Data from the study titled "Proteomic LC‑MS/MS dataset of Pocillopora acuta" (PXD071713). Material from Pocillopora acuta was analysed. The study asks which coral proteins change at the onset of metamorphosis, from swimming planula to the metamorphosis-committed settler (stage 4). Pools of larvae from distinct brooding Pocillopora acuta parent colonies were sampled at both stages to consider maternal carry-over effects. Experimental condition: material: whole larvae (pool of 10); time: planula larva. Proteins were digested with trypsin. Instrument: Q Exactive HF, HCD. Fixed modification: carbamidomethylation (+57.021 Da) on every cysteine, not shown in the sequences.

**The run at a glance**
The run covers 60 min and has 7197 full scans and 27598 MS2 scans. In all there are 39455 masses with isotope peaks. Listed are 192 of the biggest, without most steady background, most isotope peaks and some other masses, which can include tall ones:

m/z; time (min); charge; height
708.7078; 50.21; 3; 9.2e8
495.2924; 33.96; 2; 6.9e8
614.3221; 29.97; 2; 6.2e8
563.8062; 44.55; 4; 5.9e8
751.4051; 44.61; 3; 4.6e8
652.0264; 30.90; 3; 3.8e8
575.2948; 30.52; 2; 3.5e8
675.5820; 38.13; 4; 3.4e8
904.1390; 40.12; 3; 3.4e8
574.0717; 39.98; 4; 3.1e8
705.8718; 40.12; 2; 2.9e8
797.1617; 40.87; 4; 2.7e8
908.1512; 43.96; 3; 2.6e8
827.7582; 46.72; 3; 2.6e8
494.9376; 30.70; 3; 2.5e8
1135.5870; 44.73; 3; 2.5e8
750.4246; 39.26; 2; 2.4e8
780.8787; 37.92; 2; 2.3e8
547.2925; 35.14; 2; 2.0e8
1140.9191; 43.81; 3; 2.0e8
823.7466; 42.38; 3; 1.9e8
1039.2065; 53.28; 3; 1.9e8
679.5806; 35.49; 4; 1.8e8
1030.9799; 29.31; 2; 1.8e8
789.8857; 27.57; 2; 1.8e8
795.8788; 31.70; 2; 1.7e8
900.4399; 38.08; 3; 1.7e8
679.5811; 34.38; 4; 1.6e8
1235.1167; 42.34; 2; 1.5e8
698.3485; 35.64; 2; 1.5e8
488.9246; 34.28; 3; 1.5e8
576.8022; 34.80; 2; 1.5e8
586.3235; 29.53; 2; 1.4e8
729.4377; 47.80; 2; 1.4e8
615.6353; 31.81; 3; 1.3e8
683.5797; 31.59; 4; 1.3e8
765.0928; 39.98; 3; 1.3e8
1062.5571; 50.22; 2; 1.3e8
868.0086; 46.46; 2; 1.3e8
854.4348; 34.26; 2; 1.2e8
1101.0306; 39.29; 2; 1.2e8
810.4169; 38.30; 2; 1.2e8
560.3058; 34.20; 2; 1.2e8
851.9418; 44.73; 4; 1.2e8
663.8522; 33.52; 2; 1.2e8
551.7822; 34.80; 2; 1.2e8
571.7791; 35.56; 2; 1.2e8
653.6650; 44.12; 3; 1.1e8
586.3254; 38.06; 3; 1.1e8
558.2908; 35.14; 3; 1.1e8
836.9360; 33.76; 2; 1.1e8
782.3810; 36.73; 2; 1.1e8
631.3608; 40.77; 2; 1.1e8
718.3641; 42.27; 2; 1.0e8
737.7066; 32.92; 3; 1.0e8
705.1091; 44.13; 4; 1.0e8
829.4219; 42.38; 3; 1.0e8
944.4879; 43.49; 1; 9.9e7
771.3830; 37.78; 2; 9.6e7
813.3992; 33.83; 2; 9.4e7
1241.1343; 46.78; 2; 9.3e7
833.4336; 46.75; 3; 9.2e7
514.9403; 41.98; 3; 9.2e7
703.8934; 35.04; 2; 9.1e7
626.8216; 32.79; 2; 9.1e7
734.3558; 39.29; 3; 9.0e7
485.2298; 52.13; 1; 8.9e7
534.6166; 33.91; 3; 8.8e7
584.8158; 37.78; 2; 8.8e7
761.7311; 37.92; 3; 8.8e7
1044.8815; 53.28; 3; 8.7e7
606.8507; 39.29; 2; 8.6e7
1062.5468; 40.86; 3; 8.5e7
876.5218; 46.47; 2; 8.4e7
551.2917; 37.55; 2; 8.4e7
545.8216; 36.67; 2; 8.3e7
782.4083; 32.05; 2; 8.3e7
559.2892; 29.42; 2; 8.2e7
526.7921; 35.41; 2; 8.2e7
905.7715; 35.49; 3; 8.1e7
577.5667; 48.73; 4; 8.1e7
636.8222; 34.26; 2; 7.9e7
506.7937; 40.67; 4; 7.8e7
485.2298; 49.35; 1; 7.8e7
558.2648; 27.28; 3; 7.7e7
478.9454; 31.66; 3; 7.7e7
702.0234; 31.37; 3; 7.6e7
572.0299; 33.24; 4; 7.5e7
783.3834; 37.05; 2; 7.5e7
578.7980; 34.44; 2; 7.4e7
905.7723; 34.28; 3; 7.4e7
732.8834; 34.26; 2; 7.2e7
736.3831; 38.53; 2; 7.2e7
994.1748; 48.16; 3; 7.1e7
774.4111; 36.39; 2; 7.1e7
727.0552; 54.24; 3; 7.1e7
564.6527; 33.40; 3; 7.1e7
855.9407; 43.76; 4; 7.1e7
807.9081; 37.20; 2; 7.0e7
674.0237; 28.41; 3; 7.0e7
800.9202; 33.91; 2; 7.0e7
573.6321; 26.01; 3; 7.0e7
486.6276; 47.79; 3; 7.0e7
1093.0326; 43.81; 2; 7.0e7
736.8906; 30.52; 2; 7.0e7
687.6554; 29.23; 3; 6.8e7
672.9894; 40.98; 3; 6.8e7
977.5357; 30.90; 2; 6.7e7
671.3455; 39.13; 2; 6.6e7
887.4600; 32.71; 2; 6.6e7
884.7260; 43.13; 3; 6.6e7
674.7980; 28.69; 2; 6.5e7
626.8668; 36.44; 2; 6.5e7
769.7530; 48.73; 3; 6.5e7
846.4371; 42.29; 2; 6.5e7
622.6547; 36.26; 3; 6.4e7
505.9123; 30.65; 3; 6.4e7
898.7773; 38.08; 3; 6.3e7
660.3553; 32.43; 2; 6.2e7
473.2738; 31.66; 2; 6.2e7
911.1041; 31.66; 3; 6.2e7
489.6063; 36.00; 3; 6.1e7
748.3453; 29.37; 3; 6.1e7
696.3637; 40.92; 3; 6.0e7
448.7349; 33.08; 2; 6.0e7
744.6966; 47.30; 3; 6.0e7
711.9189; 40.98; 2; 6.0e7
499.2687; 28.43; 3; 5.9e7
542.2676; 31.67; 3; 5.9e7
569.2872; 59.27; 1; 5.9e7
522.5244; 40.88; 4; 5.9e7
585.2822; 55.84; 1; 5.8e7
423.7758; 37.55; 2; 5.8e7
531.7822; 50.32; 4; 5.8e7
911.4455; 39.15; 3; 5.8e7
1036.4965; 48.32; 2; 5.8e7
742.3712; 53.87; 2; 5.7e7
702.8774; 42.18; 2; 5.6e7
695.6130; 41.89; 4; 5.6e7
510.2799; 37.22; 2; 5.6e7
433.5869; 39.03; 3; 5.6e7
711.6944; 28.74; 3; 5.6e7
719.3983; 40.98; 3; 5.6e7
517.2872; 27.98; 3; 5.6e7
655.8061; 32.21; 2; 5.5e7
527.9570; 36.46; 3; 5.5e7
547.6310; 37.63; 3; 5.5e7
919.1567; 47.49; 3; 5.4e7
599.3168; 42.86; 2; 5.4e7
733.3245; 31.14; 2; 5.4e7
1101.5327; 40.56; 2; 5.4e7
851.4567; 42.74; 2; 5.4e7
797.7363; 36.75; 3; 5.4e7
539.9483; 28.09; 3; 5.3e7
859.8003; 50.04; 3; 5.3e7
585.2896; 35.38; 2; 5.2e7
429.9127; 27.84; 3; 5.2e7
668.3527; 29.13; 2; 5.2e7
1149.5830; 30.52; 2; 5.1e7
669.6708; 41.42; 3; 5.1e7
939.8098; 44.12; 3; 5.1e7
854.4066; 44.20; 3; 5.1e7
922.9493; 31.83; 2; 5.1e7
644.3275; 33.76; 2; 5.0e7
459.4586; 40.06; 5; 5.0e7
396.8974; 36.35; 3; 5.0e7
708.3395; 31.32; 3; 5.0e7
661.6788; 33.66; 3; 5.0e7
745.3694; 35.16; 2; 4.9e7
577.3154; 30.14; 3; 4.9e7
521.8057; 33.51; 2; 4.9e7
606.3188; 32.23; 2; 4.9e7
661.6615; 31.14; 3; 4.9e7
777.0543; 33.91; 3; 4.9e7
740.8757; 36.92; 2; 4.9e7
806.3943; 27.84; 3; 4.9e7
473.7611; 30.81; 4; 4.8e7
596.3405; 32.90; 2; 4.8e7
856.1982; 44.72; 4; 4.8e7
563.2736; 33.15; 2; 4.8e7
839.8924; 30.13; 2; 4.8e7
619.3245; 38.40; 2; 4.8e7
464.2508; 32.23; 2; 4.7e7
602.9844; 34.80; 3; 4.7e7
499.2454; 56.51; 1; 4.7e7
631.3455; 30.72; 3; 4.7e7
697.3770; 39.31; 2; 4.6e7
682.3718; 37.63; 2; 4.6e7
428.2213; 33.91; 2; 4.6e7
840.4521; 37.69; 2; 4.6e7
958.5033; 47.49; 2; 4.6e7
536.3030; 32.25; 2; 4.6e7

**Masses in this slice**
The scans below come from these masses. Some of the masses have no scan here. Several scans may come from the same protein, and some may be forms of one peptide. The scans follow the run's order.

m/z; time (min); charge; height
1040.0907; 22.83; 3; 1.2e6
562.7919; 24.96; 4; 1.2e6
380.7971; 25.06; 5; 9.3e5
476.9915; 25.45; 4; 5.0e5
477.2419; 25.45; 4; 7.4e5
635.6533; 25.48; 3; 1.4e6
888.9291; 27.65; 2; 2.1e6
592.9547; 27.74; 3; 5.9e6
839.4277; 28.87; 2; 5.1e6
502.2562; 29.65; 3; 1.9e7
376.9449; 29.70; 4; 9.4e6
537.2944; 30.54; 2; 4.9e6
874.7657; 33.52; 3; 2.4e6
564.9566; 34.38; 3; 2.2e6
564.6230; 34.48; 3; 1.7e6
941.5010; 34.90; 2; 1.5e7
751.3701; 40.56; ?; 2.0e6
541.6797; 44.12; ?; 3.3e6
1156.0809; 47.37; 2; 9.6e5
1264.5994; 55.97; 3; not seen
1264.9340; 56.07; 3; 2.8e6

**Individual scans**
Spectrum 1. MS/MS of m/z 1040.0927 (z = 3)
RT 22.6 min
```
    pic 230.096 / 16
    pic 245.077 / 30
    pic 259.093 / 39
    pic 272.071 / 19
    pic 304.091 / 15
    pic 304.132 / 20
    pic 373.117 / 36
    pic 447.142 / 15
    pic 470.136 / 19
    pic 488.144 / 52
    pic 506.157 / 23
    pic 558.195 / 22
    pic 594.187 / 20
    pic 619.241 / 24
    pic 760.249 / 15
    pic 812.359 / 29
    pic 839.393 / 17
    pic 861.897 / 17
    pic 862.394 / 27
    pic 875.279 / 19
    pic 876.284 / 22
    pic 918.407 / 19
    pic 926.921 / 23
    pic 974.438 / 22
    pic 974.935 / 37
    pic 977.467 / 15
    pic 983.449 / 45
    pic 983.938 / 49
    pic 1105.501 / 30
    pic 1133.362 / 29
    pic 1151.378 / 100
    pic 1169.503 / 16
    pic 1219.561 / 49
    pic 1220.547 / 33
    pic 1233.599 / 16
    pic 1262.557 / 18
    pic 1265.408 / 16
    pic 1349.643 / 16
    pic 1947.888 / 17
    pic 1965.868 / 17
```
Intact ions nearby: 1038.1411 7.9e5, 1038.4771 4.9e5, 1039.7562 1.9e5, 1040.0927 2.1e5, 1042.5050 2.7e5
Assignment: ECTDIKPPTHVACNVENPCDGQSDDEE picked at isotope +2
Confidence: probable
What each peak is: 245.08 int. DE | 259.09 y2-18 | 272.07 b2-18 | 373.12 b3-18 | 488.14 b4-18 | 506.16 b4 | 558.20 int. PCDGQ | 594.19 y5 | 619.24 b5 | 812.36 b14(2+) | 861.90 b15(2+) | 862.39 b15(2+) isotope | 876.28 y8-18 | 974.44 b17-18(2+) | 974.94 b17-17(2+) | 983.45 b17(2+) | 1133.36 y10-18 | 1151.38 y10 | 1169.50 b20(2+) | 1265.41 y11 | 1349.64 b12 | 1947.89 b17-18 | 1965.87 b17

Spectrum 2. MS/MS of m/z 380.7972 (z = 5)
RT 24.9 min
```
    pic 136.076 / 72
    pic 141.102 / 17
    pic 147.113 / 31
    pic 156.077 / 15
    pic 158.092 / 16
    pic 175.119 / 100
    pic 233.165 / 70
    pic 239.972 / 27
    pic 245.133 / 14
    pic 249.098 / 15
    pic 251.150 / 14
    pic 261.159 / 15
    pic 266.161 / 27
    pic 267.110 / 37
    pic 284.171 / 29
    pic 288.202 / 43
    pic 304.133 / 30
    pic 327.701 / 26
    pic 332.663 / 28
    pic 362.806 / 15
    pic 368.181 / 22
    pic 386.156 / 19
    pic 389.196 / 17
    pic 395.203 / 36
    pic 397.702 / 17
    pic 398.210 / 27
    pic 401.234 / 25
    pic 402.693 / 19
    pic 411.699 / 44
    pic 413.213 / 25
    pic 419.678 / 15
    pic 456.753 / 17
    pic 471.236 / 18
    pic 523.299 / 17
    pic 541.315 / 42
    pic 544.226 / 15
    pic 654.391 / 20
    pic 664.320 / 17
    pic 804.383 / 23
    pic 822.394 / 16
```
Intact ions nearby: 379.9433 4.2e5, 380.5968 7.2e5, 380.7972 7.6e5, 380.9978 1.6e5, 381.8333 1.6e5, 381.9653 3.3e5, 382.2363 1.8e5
Assignment: FLHEHASFEFLKEHK picked at isotope +1
Confidence: secure
What each peak is: 147.11 y1 | 233.17 a2 | 249.10 int. HE-18 | 251.15 int. LH | 261.16 b2 | 266.16 y2-18 | 267.11 int. HE | 284.17 y2 | 327.70 y5(2+) | 332.66 b5(2+) | 368.18 b6(2+) | 395.20 y3-18 | 401.23 y6(2+) | 402.69 b7-18(2+) | 411.70 b7(2+) | 413.21 y3 | 456.75 y7-18(2+) | 523.30 y4-18 | 654.39 y5 | 664.32 b5 | 804.38 b7-18 | 822.39 b7

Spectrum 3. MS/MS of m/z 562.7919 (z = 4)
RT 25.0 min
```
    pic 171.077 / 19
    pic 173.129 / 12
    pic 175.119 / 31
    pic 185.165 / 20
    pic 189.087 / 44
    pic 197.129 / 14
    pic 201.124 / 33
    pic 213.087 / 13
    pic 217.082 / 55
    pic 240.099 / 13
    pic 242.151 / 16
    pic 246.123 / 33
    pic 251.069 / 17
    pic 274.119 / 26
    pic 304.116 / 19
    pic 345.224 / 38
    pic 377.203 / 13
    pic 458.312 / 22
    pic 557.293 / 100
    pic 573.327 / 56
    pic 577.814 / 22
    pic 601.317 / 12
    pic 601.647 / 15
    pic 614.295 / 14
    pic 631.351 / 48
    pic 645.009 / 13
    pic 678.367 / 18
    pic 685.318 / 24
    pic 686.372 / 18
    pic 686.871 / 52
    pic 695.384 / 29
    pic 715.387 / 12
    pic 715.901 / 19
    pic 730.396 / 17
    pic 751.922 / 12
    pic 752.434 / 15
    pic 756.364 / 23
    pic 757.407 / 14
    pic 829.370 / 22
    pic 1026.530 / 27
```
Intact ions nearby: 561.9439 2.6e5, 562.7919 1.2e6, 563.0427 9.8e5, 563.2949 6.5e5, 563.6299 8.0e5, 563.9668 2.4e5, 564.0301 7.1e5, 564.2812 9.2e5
Assignment: SWTDQQLQSDEVSKKDIIK
Confidence: uncertain
What each peak is: 246.12 a2 | 274.12 b2 | 631.35 y11(2+) | 686.37 y12-18(2+) | 686.87 y12-17(2+) | 695.38 y12(2+) | 751.92 y13(2+)

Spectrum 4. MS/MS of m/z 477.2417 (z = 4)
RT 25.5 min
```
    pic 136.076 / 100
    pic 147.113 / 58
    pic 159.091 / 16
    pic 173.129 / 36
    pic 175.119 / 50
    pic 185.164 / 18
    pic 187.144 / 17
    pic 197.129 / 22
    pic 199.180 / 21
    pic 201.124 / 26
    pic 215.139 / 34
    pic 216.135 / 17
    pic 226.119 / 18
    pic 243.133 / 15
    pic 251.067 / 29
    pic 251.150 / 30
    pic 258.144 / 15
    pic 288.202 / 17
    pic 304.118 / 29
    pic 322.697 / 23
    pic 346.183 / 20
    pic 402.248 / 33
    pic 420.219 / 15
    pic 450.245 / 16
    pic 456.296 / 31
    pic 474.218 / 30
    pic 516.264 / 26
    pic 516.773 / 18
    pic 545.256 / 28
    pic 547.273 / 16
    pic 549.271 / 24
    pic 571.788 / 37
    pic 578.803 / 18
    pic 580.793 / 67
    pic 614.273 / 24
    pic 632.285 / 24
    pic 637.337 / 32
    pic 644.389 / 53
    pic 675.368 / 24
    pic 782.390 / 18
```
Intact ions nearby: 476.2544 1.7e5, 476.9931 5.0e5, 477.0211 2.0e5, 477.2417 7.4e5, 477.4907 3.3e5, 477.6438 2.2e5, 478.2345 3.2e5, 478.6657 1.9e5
Assignment: KETDASLEDQLKEAAEK picked at isotope +1
Confidence: secure
What each peak is: 147.11 y1 | 258.14 b2 | 450.25 y8-17(2+) | 474.22 b4 | 516.26 y9(2+) | 545.26 b5 | 547.27 y5 | 571.79 y10-18(2+) | 580.79 y10(2+) | 614.27 b6-18 | 632.29 b6 | 637.34 y11(2+) | 675.37 y6

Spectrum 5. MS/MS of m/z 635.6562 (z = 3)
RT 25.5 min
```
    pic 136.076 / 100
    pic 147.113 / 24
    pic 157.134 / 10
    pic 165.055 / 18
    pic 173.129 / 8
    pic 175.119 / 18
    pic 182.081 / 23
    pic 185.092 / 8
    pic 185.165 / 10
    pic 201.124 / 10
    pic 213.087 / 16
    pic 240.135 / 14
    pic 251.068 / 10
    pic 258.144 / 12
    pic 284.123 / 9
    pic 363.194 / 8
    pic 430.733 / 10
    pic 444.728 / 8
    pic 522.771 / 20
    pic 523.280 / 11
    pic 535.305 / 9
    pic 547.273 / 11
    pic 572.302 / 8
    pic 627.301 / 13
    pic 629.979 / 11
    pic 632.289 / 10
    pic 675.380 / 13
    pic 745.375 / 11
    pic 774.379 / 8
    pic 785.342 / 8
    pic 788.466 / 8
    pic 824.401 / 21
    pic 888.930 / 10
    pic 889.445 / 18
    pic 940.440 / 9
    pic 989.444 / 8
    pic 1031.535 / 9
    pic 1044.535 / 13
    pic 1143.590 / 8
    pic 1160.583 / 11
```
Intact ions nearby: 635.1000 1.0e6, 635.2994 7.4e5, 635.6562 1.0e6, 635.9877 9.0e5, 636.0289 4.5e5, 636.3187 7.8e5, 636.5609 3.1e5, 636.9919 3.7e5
Assignment: KETDASLEDQLKEAAEK
Confidence: secure
What each peak is: 147.11 y1 | 240.14 b2-18 | 258.14 b2 | 547.27 y5 | 629.98 prec-17(3+) | 632.29 b6 | 745.38 b7 | 824.40 y15(2+) | 888.93 y16(2+) | 989.44 b9 | 1031.54 y9 | 1160.58 y10

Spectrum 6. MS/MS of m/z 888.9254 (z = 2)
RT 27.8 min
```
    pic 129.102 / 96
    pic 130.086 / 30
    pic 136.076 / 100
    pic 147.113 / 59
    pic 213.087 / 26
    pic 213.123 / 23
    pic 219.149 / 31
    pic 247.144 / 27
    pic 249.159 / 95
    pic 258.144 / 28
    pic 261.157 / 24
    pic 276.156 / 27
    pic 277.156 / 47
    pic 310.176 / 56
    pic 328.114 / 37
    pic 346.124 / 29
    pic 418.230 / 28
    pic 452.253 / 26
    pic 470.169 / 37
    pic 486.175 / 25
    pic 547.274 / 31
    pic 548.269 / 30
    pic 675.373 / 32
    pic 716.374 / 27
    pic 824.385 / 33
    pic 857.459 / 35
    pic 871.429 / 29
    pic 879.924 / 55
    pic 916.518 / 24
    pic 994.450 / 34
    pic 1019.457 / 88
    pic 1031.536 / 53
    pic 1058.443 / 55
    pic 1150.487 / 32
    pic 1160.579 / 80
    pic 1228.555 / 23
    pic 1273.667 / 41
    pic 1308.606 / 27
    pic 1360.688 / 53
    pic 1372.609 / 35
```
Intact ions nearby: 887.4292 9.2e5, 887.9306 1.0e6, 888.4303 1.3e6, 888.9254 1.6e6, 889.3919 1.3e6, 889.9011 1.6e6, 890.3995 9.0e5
Compared with scan 5, this peptide measures about 128.11 Da lighter. The peaks in common include that scan's y1, y5, y9 and y10.
Assignment: ETDASLEDQLKEAAEK
Confidence: secure
What each peak is: 129.10 y1-18 | 130.09 y1-17 | 147.11 y1 | 213.09 b2-18 | 258.14 y2-18 | 276.16 y2 | 328.11 b3-18 | 346.12 b3 | 418.23 y4 | 547.27 y5 | 675.37 y6 | 716.37 y13(2+) | 879.92 prec-18(2+) | 916.52 y8 | 1031.54 y9 | 1160.58 y10 | 1273.67 y11 | 1360.69 y12

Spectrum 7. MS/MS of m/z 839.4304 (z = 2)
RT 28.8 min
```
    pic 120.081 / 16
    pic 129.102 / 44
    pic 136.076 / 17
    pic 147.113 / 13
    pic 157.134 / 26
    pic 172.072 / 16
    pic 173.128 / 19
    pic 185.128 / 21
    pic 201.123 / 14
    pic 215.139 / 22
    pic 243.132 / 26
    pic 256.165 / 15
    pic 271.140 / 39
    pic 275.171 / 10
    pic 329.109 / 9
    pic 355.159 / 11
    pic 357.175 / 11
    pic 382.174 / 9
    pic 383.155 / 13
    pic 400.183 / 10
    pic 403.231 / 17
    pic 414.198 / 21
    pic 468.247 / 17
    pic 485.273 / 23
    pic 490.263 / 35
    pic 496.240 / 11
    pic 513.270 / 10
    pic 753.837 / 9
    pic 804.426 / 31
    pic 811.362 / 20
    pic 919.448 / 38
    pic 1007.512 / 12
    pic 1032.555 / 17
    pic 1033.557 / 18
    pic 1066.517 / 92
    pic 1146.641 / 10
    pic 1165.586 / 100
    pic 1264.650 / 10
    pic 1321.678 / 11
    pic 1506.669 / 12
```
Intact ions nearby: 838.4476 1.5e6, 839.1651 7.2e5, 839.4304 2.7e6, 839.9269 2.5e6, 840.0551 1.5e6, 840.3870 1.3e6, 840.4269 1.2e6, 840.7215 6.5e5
Assignment: LENGVVFDSNISGAGAK
Confidence: probable
What each peak is: 120.08 F immonium | 129.10 y1-18 | 147.11 y1 | 172.07 int. NG | 201.12 y2-17 | 215.14 a2 | 243.13 b2 | 256.17 int. GVV | 271.14 int. NGV | 275.17 y3 | 357.18 b3 | 400.18 int. ENGV | 403.23 y5 | 414.20 b4 | 485.27 a5 | 490.26 y6 | 496.24 b5-17 | 513.27 b5 | 804.43 y9 | 919.45 y10 | 1066.52 y11 | 1165.59 y12 | 1264.65 y13 | 1321.68 y14

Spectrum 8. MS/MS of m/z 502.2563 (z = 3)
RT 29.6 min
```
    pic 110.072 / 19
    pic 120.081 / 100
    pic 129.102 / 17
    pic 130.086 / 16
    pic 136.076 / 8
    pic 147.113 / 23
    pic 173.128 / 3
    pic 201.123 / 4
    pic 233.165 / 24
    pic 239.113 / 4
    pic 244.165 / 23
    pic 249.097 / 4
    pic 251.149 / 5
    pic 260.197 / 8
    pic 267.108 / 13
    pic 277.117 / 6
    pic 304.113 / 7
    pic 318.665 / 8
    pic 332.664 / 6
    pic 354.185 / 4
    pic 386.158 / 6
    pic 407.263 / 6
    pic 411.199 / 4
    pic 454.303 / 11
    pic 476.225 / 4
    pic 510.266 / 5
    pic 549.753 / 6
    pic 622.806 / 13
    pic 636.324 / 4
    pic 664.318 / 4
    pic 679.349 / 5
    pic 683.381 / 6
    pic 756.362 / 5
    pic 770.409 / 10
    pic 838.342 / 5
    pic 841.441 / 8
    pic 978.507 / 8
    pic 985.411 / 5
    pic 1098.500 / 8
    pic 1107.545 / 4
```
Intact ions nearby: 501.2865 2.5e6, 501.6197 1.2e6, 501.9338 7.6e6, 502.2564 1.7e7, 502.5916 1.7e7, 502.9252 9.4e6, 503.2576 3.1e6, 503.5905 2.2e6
Assignment: FLHEHASFEFLK
Confidence: secure
What each peak is: 110.07 H immonium | 120.08 F immonium | 129.10 y1-18 | 130.09 y1-17 | 147.11 y1 | 233.17 a2 | 239.11 int. HE-28 | 249.10 int. HE-18 | 251.15 int. LH | 260.20 y2 | 267.11 int. HE | 277.12 int. FE | 332.66 b5(2+) | 407.26 y3 | 476.23 b8-18(2+) | 549.75 b9(2+) | 622.81 y10(2+) | 636.32 a5 | 664.32 b5 | 679.35 y11(2+) | 683.38 y5 | 770.41 y6 | 841.44 y7 | 978.51 y8 | 1098.50 b9 | 1107.55 y9

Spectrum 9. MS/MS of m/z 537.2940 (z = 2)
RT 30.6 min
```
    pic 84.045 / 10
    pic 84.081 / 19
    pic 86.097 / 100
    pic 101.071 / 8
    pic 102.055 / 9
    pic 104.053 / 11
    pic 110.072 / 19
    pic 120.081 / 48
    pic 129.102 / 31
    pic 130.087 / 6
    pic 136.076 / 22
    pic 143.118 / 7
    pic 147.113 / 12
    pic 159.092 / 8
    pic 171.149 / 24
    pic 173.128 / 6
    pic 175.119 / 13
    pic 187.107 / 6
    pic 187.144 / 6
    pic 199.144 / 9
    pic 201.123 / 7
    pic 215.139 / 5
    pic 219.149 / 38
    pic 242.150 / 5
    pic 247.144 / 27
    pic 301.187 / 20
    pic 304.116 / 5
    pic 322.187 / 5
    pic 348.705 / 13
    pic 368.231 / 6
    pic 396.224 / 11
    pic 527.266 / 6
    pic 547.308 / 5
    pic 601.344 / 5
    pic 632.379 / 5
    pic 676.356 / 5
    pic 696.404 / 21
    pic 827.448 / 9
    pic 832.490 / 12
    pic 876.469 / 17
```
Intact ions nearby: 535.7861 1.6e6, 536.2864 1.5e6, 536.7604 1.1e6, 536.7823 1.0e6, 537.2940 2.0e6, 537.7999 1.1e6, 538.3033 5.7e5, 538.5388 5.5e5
Assignment: FVMPQGLPGK
Confidence: probable
What each peak is: 84.05 Q-17 immonium | 84.08 K-17 immonium | 86.10 L/I immonium | 101.07 Q immonium | 104.05 M immonium | 120.08 F immonium | 129.10 y1-18 | 130.09 y1-17 | 147.11 y1 | 187.11 y2-17 | 219.15 a2 | 247.14 b2 | 301.19 y3 | 348.71 y7(2+) | 396.22 int. PQGL | 696.40 y7 | 827.45 y8

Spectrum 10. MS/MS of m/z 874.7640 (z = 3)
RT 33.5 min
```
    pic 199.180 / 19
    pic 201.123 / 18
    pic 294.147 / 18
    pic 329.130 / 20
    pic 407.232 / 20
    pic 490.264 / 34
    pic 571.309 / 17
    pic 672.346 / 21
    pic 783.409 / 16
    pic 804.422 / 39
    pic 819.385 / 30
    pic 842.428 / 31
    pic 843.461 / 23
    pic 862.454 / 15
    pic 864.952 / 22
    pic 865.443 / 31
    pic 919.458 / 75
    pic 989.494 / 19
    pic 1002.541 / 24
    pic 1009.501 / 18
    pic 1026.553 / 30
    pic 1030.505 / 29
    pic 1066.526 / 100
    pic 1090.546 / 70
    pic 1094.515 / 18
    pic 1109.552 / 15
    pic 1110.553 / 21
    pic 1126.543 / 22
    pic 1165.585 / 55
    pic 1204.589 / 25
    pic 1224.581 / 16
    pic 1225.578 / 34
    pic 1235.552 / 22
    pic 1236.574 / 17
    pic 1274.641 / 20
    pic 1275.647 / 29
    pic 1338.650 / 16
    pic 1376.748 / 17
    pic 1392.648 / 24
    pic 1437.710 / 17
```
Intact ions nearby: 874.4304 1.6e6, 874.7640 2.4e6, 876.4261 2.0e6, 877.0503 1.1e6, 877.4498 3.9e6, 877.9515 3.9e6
Assignment: VSCFYTGKLENGVVFDSNISGAGAK picked at isotope +2
Confidence: uncertain
Alternative assignments: VSCFYTGKLEN[Deamidated]GVVFDSNISGAGAK picked at isotope +1 (outside chance)
A deamidated peptide is hard to tell from a heavier isotope of the unmodified one.
What each peak is (best match): 201.12 y2-17 | 329.13 b3-18 | 490.26 y6 | 804.42 y9 | 842.43 b15-18(2+) | 919.46 y10 | 1066.53 y11 | 1165.59 y12 | 1437.71 b13-18

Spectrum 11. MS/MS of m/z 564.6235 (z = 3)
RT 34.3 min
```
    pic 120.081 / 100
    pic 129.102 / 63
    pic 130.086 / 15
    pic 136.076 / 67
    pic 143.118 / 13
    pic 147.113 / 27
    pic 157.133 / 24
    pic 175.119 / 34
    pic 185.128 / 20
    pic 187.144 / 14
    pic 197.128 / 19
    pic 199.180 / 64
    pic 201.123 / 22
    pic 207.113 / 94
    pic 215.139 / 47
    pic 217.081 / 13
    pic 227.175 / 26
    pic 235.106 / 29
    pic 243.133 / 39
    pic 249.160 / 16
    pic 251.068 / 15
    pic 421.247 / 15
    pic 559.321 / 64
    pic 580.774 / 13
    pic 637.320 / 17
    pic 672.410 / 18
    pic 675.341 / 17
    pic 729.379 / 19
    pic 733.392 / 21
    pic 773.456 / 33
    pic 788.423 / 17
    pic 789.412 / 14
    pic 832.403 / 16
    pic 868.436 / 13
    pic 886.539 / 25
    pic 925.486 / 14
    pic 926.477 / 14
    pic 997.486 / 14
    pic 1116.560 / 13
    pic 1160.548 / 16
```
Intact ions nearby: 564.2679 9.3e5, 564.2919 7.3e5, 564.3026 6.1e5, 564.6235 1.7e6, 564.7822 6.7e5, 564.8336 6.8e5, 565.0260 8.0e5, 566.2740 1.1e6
Assignment: SFALLYEKVDEYSK
Confidence: probable
What each peak is: 120.08 F immonium | 129.10 y1-18 | 130.09 y1-17 | 136.08 Y immonium | 147.11 y1 | 207.11 a2 | 235.11 b2 | 580.77 y9(2+) | 637.32 y10(2+) | 729.38 y12(2+) | 868.44 y7 | 997.49 y8 | 1160.55 y9

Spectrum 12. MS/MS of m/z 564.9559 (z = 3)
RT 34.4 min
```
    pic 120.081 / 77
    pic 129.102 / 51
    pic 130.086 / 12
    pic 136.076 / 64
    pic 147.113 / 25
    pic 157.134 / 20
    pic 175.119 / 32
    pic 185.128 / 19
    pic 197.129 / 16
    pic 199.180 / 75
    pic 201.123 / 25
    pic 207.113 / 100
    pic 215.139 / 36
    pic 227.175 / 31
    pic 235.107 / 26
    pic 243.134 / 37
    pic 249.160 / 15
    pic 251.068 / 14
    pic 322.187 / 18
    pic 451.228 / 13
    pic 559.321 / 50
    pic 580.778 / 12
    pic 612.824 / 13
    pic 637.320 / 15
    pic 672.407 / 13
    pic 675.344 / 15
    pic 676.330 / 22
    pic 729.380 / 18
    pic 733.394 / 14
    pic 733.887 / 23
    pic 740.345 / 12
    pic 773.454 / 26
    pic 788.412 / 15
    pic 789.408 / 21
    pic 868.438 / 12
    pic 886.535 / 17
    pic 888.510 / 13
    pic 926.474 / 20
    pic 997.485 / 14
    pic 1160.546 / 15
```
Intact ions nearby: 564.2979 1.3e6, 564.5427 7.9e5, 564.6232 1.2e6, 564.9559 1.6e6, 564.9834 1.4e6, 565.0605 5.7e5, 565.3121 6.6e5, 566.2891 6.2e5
Assignment: SFALLYEKVDEYSK picked at isotope +1
Confidence: secure
What each peak is: 120.08 F immonium | 129.10 y1-18 | 130.09 y1-17 | 136.08 Y immonium | 147.11 y1 | 207.11 a2 | 235.11 b2 | 580.78 y9(2+) | 637.32 y10(2+) | 729.38 y12(2+) | 740.35 y6 | 868.44 y7 | 997.49 y8 | 1160.55 y9

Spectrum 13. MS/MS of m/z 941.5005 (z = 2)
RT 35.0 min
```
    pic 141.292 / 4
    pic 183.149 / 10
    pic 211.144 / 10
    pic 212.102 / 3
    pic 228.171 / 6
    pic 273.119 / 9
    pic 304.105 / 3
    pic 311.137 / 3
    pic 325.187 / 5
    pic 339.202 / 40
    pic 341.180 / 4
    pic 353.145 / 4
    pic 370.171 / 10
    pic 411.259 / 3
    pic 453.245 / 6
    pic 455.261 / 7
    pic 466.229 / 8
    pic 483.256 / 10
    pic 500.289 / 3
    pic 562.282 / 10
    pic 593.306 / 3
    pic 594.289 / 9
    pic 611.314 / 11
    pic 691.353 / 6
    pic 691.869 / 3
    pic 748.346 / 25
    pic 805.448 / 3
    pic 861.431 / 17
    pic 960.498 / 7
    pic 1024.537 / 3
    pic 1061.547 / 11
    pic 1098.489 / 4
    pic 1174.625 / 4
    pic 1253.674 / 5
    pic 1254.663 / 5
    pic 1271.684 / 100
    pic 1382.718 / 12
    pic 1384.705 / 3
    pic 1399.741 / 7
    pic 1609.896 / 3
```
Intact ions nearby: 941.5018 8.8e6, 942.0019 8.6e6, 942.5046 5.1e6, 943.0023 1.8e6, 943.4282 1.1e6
Assignment: SANPLQPITVIGEGQETK
Confidence: secure
What each peak is: 183.15 int. PL-28 | 211.14 int. PL | 212.10 int. NP | 273.12 b3 | 325.19 int. NPL | 339.20 int. PLQ | 353.15 b4-17 | 370.17 b4 | 411.26 int. PITV | 453.25 int. NPLQ | 455.26 a5 | 466.23 b5-17 | 483.26 b5 | 562.28 y5 | 593.31 b6-18 | 594.29 b6-17 | 611.31 b6 | 748.35 y7 | 805.45 y15(2+) | 861.43 y8 | 960.50 y9 | 1061.55 y10 | 1174.63 y11 | 1253.67 y12-18 | 1254.66 y12-17 | 1271.68 y12 | 1382.72 y13-17 | 1399.74 y13

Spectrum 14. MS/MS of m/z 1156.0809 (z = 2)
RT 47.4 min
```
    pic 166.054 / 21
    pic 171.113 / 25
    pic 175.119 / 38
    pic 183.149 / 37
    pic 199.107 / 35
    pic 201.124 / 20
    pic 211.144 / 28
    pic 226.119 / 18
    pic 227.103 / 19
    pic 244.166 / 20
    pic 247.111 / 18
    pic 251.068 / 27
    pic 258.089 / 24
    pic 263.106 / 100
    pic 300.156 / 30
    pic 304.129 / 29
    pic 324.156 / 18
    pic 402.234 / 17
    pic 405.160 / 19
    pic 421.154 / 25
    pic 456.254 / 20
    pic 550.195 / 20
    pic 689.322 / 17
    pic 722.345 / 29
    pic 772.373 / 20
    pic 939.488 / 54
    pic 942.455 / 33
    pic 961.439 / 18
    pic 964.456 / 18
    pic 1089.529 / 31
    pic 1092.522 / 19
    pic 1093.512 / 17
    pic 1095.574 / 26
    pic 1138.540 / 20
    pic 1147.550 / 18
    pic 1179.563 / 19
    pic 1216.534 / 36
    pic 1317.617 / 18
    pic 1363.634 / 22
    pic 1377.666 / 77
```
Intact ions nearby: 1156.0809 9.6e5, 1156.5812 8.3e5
Assignment: VAEIPEELLEVFPEEGQPGTK
Confidence: probable
What each peak is: 171.11 b2 | 300.16 b3 | 402.23 y4 | 942.46 y9 | 1089.53 y10 | 1317.62 y12

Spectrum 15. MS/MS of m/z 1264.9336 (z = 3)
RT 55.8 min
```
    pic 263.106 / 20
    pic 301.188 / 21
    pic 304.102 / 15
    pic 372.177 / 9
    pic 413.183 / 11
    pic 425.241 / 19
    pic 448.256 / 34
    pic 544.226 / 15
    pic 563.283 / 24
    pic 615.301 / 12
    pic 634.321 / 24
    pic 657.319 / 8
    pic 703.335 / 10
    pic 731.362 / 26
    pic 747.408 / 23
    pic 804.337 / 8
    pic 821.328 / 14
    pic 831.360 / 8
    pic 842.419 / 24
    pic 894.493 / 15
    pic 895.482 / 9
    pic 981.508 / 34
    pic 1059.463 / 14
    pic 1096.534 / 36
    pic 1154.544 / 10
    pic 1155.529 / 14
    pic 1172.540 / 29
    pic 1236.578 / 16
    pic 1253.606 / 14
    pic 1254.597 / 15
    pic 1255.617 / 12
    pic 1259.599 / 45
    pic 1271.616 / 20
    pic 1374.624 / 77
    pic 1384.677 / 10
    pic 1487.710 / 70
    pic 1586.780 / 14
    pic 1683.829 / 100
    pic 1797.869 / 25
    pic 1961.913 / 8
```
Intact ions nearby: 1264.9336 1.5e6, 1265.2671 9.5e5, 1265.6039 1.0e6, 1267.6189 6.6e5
Assignment: IEEATASENNLVLEDADYNPVLDYDSYLAN[Deamidated]FGPK picked at isotope +2
Confidence: probable
What each peak is: 301.19 y3 | 372.18 b3 | 425.24 int. PVLD | 448.26 y4 | 563.28 y5 | 615.30 b6 | 634.32 y6 | 703.34 int. PVLDYD | 747.41 y7 | 1059.46 b10 | 1154.54 b11-18 | 1155.53 b11-17 | 1172.54 b11 | 1253.61 b12-18 | 1254.60 b12-17 | 1271.62 b12

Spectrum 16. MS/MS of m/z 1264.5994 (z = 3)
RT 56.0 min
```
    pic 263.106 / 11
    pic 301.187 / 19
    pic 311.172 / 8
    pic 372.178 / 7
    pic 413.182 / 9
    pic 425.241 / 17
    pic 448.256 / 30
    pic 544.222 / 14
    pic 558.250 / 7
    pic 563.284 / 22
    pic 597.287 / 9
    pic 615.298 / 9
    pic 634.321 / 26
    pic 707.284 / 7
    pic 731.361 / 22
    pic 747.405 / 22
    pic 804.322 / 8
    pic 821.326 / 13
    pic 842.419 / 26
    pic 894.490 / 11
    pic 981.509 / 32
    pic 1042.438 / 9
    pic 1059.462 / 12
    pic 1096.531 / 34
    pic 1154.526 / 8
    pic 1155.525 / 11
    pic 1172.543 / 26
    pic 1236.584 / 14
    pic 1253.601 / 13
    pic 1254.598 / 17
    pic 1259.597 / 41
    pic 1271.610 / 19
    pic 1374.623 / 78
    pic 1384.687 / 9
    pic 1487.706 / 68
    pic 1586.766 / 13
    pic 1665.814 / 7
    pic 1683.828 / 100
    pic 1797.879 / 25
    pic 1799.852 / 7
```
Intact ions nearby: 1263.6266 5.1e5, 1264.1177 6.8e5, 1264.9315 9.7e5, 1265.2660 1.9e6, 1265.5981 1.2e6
Assignment: IEEATASENNLVLEDADYNPVLDYDSYLADFGPK picked at isotope +1
Confidence: probable
Alternative assignments: IEEATASENNLVLEDADYN[Deamidated]PVLDYDSYLADFGPK (outside chance)
A deamidated peptide is hard to tell from a heavier isotope of the unmodified one.
What each peak is (best match): 301.19 y3 | 311.17 int. NPV | 372.18 b3 | 425.24 int. PVLD | 448.26 y4 | 563.28 y5 | 597.29 b6-18 | 615.30 b6 | 634.32 y6 | 747.41 y7 | 1042.44 b10-17 | 1059.46 b10 | 1154.53 b11-18 | 1155.53 b11-17 | 1172.54 b11 | 1253.60 b12-18 | 1254.60 b12-17 | 1271.61 b12 | 1384.69 b13

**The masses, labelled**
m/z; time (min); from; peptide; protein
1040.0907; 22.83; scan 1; ECTDIKPPTHVACNVENPCDGQSDDEE picked at isotope +2; Peptidase M12B domain-containing protein (A0AAU9XD30)
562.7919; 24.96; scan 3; SWTDQQLQSDEVSKKDIIK (uncertain); peptidylprolyl isomerase (A0A3M6UGR4), if the peptide is right
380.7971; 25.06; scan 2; FLHEHASFEFLKEHK picked at isotope +1; peptidylprolyl isomerase (A0A3M6UGR4)
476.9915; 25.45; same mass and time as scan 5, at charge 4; KETDASLEDQLKEAAEK; peptidylprolyl isomerase (A0A3M6UGR4)
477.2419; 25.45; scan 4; KETDASLEDQLKEAAEK picked at isotope +1; peptidylprolyl isomerase (A0A3M6UGR4)
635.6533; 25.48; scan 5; KETDASLEDQLKEAAEK; peptidylprolyl isomerase (A0A3M6UGR4)
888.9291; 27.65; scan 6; ETDASLEDQLKEAAEK; peptidylprolyl isomerase (A0A3M6UGR4)
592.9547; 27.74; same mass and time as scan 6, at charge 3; ETDASLEDQLKEAAEK; peptidylprolyl isomerase (A0A3M6UGR4)
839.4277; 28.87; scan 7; LENGVVFDSNISGAGAK; peptidylprolyl isomerase (A0A3M6UGR4)
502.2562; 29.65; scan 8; FLHEHASFEFLK; peptidylprolyl isomerase (A0A3M6UGR4)
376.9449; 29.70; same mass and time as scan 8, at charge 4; FLHEHASFEFLK; peptidylprolyl isomerase (A0A3M6UGR4)
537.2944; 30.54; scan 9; FVMPQGLPGK; Peptidase M12B domain-containing protein (A0AAU9XD30)
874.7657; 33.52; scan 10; VSCFYTGKLENGVVFDSNISGAGAK picked at isotope +2 (only a guess); peptidylprolyl isomerase (A0A3M6UGR4), if the peptide is right
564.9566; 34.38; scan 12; SFALLYEKVDEYSK picked at isotope +1; Peptidase M12B domain-containing protein (A0AAU9XD30)
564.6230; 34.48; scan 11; SFALLYEKVDEYSK; Peptidase M12B domain-containing protein (A0AAU9XD30)
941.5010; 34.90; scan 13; SANPLQPITVIGEGQETK; Gelsolin-like domain-containing protein (A0A3M6U857)
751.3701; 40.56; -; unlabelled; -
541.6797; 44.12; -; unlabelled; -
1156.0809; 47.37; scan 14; VAEIPEELLEVFPEEGQPGTK; Gelsolin-like domain-containing protein (A0A3M6U857)
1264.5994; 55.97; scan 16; IEEATASENNLVLEDADYNPVLDYDSYLADFGPK picked at isotope +1; Peptidase M12B domain-containing protein (A0AAU9XD30)
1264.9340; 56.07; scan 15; IEEATASENNLVLEDADYNPVLDYDSYLAN[Deamidated]FGPK picked at isotope +2; a variant or close relative of Peptidase M12B domain-containing protein (A0AAU9XD30)

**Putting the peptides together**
- Scans 1, 9, 11, 12, 15 and 16: 5 peptides of Peptidase M12B domain-containing protein (PMEA_00020468, A0AAU9XD30, Pocillopora meandrina) or of its close relatives.
- Scans 2, 4, 5, 6, 7 and 8: 5 peptides of peptidylprolyl isomerase (pdam_00016246, A0A3M6UGR4, Pocillopora damicornis). These scans cover residues 40-54, 86-102 and 158-174 of its 744 residues. Scans 3 and 10 may belong here too.
- Scans 13 and 14: 2 peptides of Gelsolin-like domain-containing protein (pdam_00008585, A0A3M6U857, Pocillopora damicornis). These scans cover residues 241-261 and 326-343 of its 350 residues.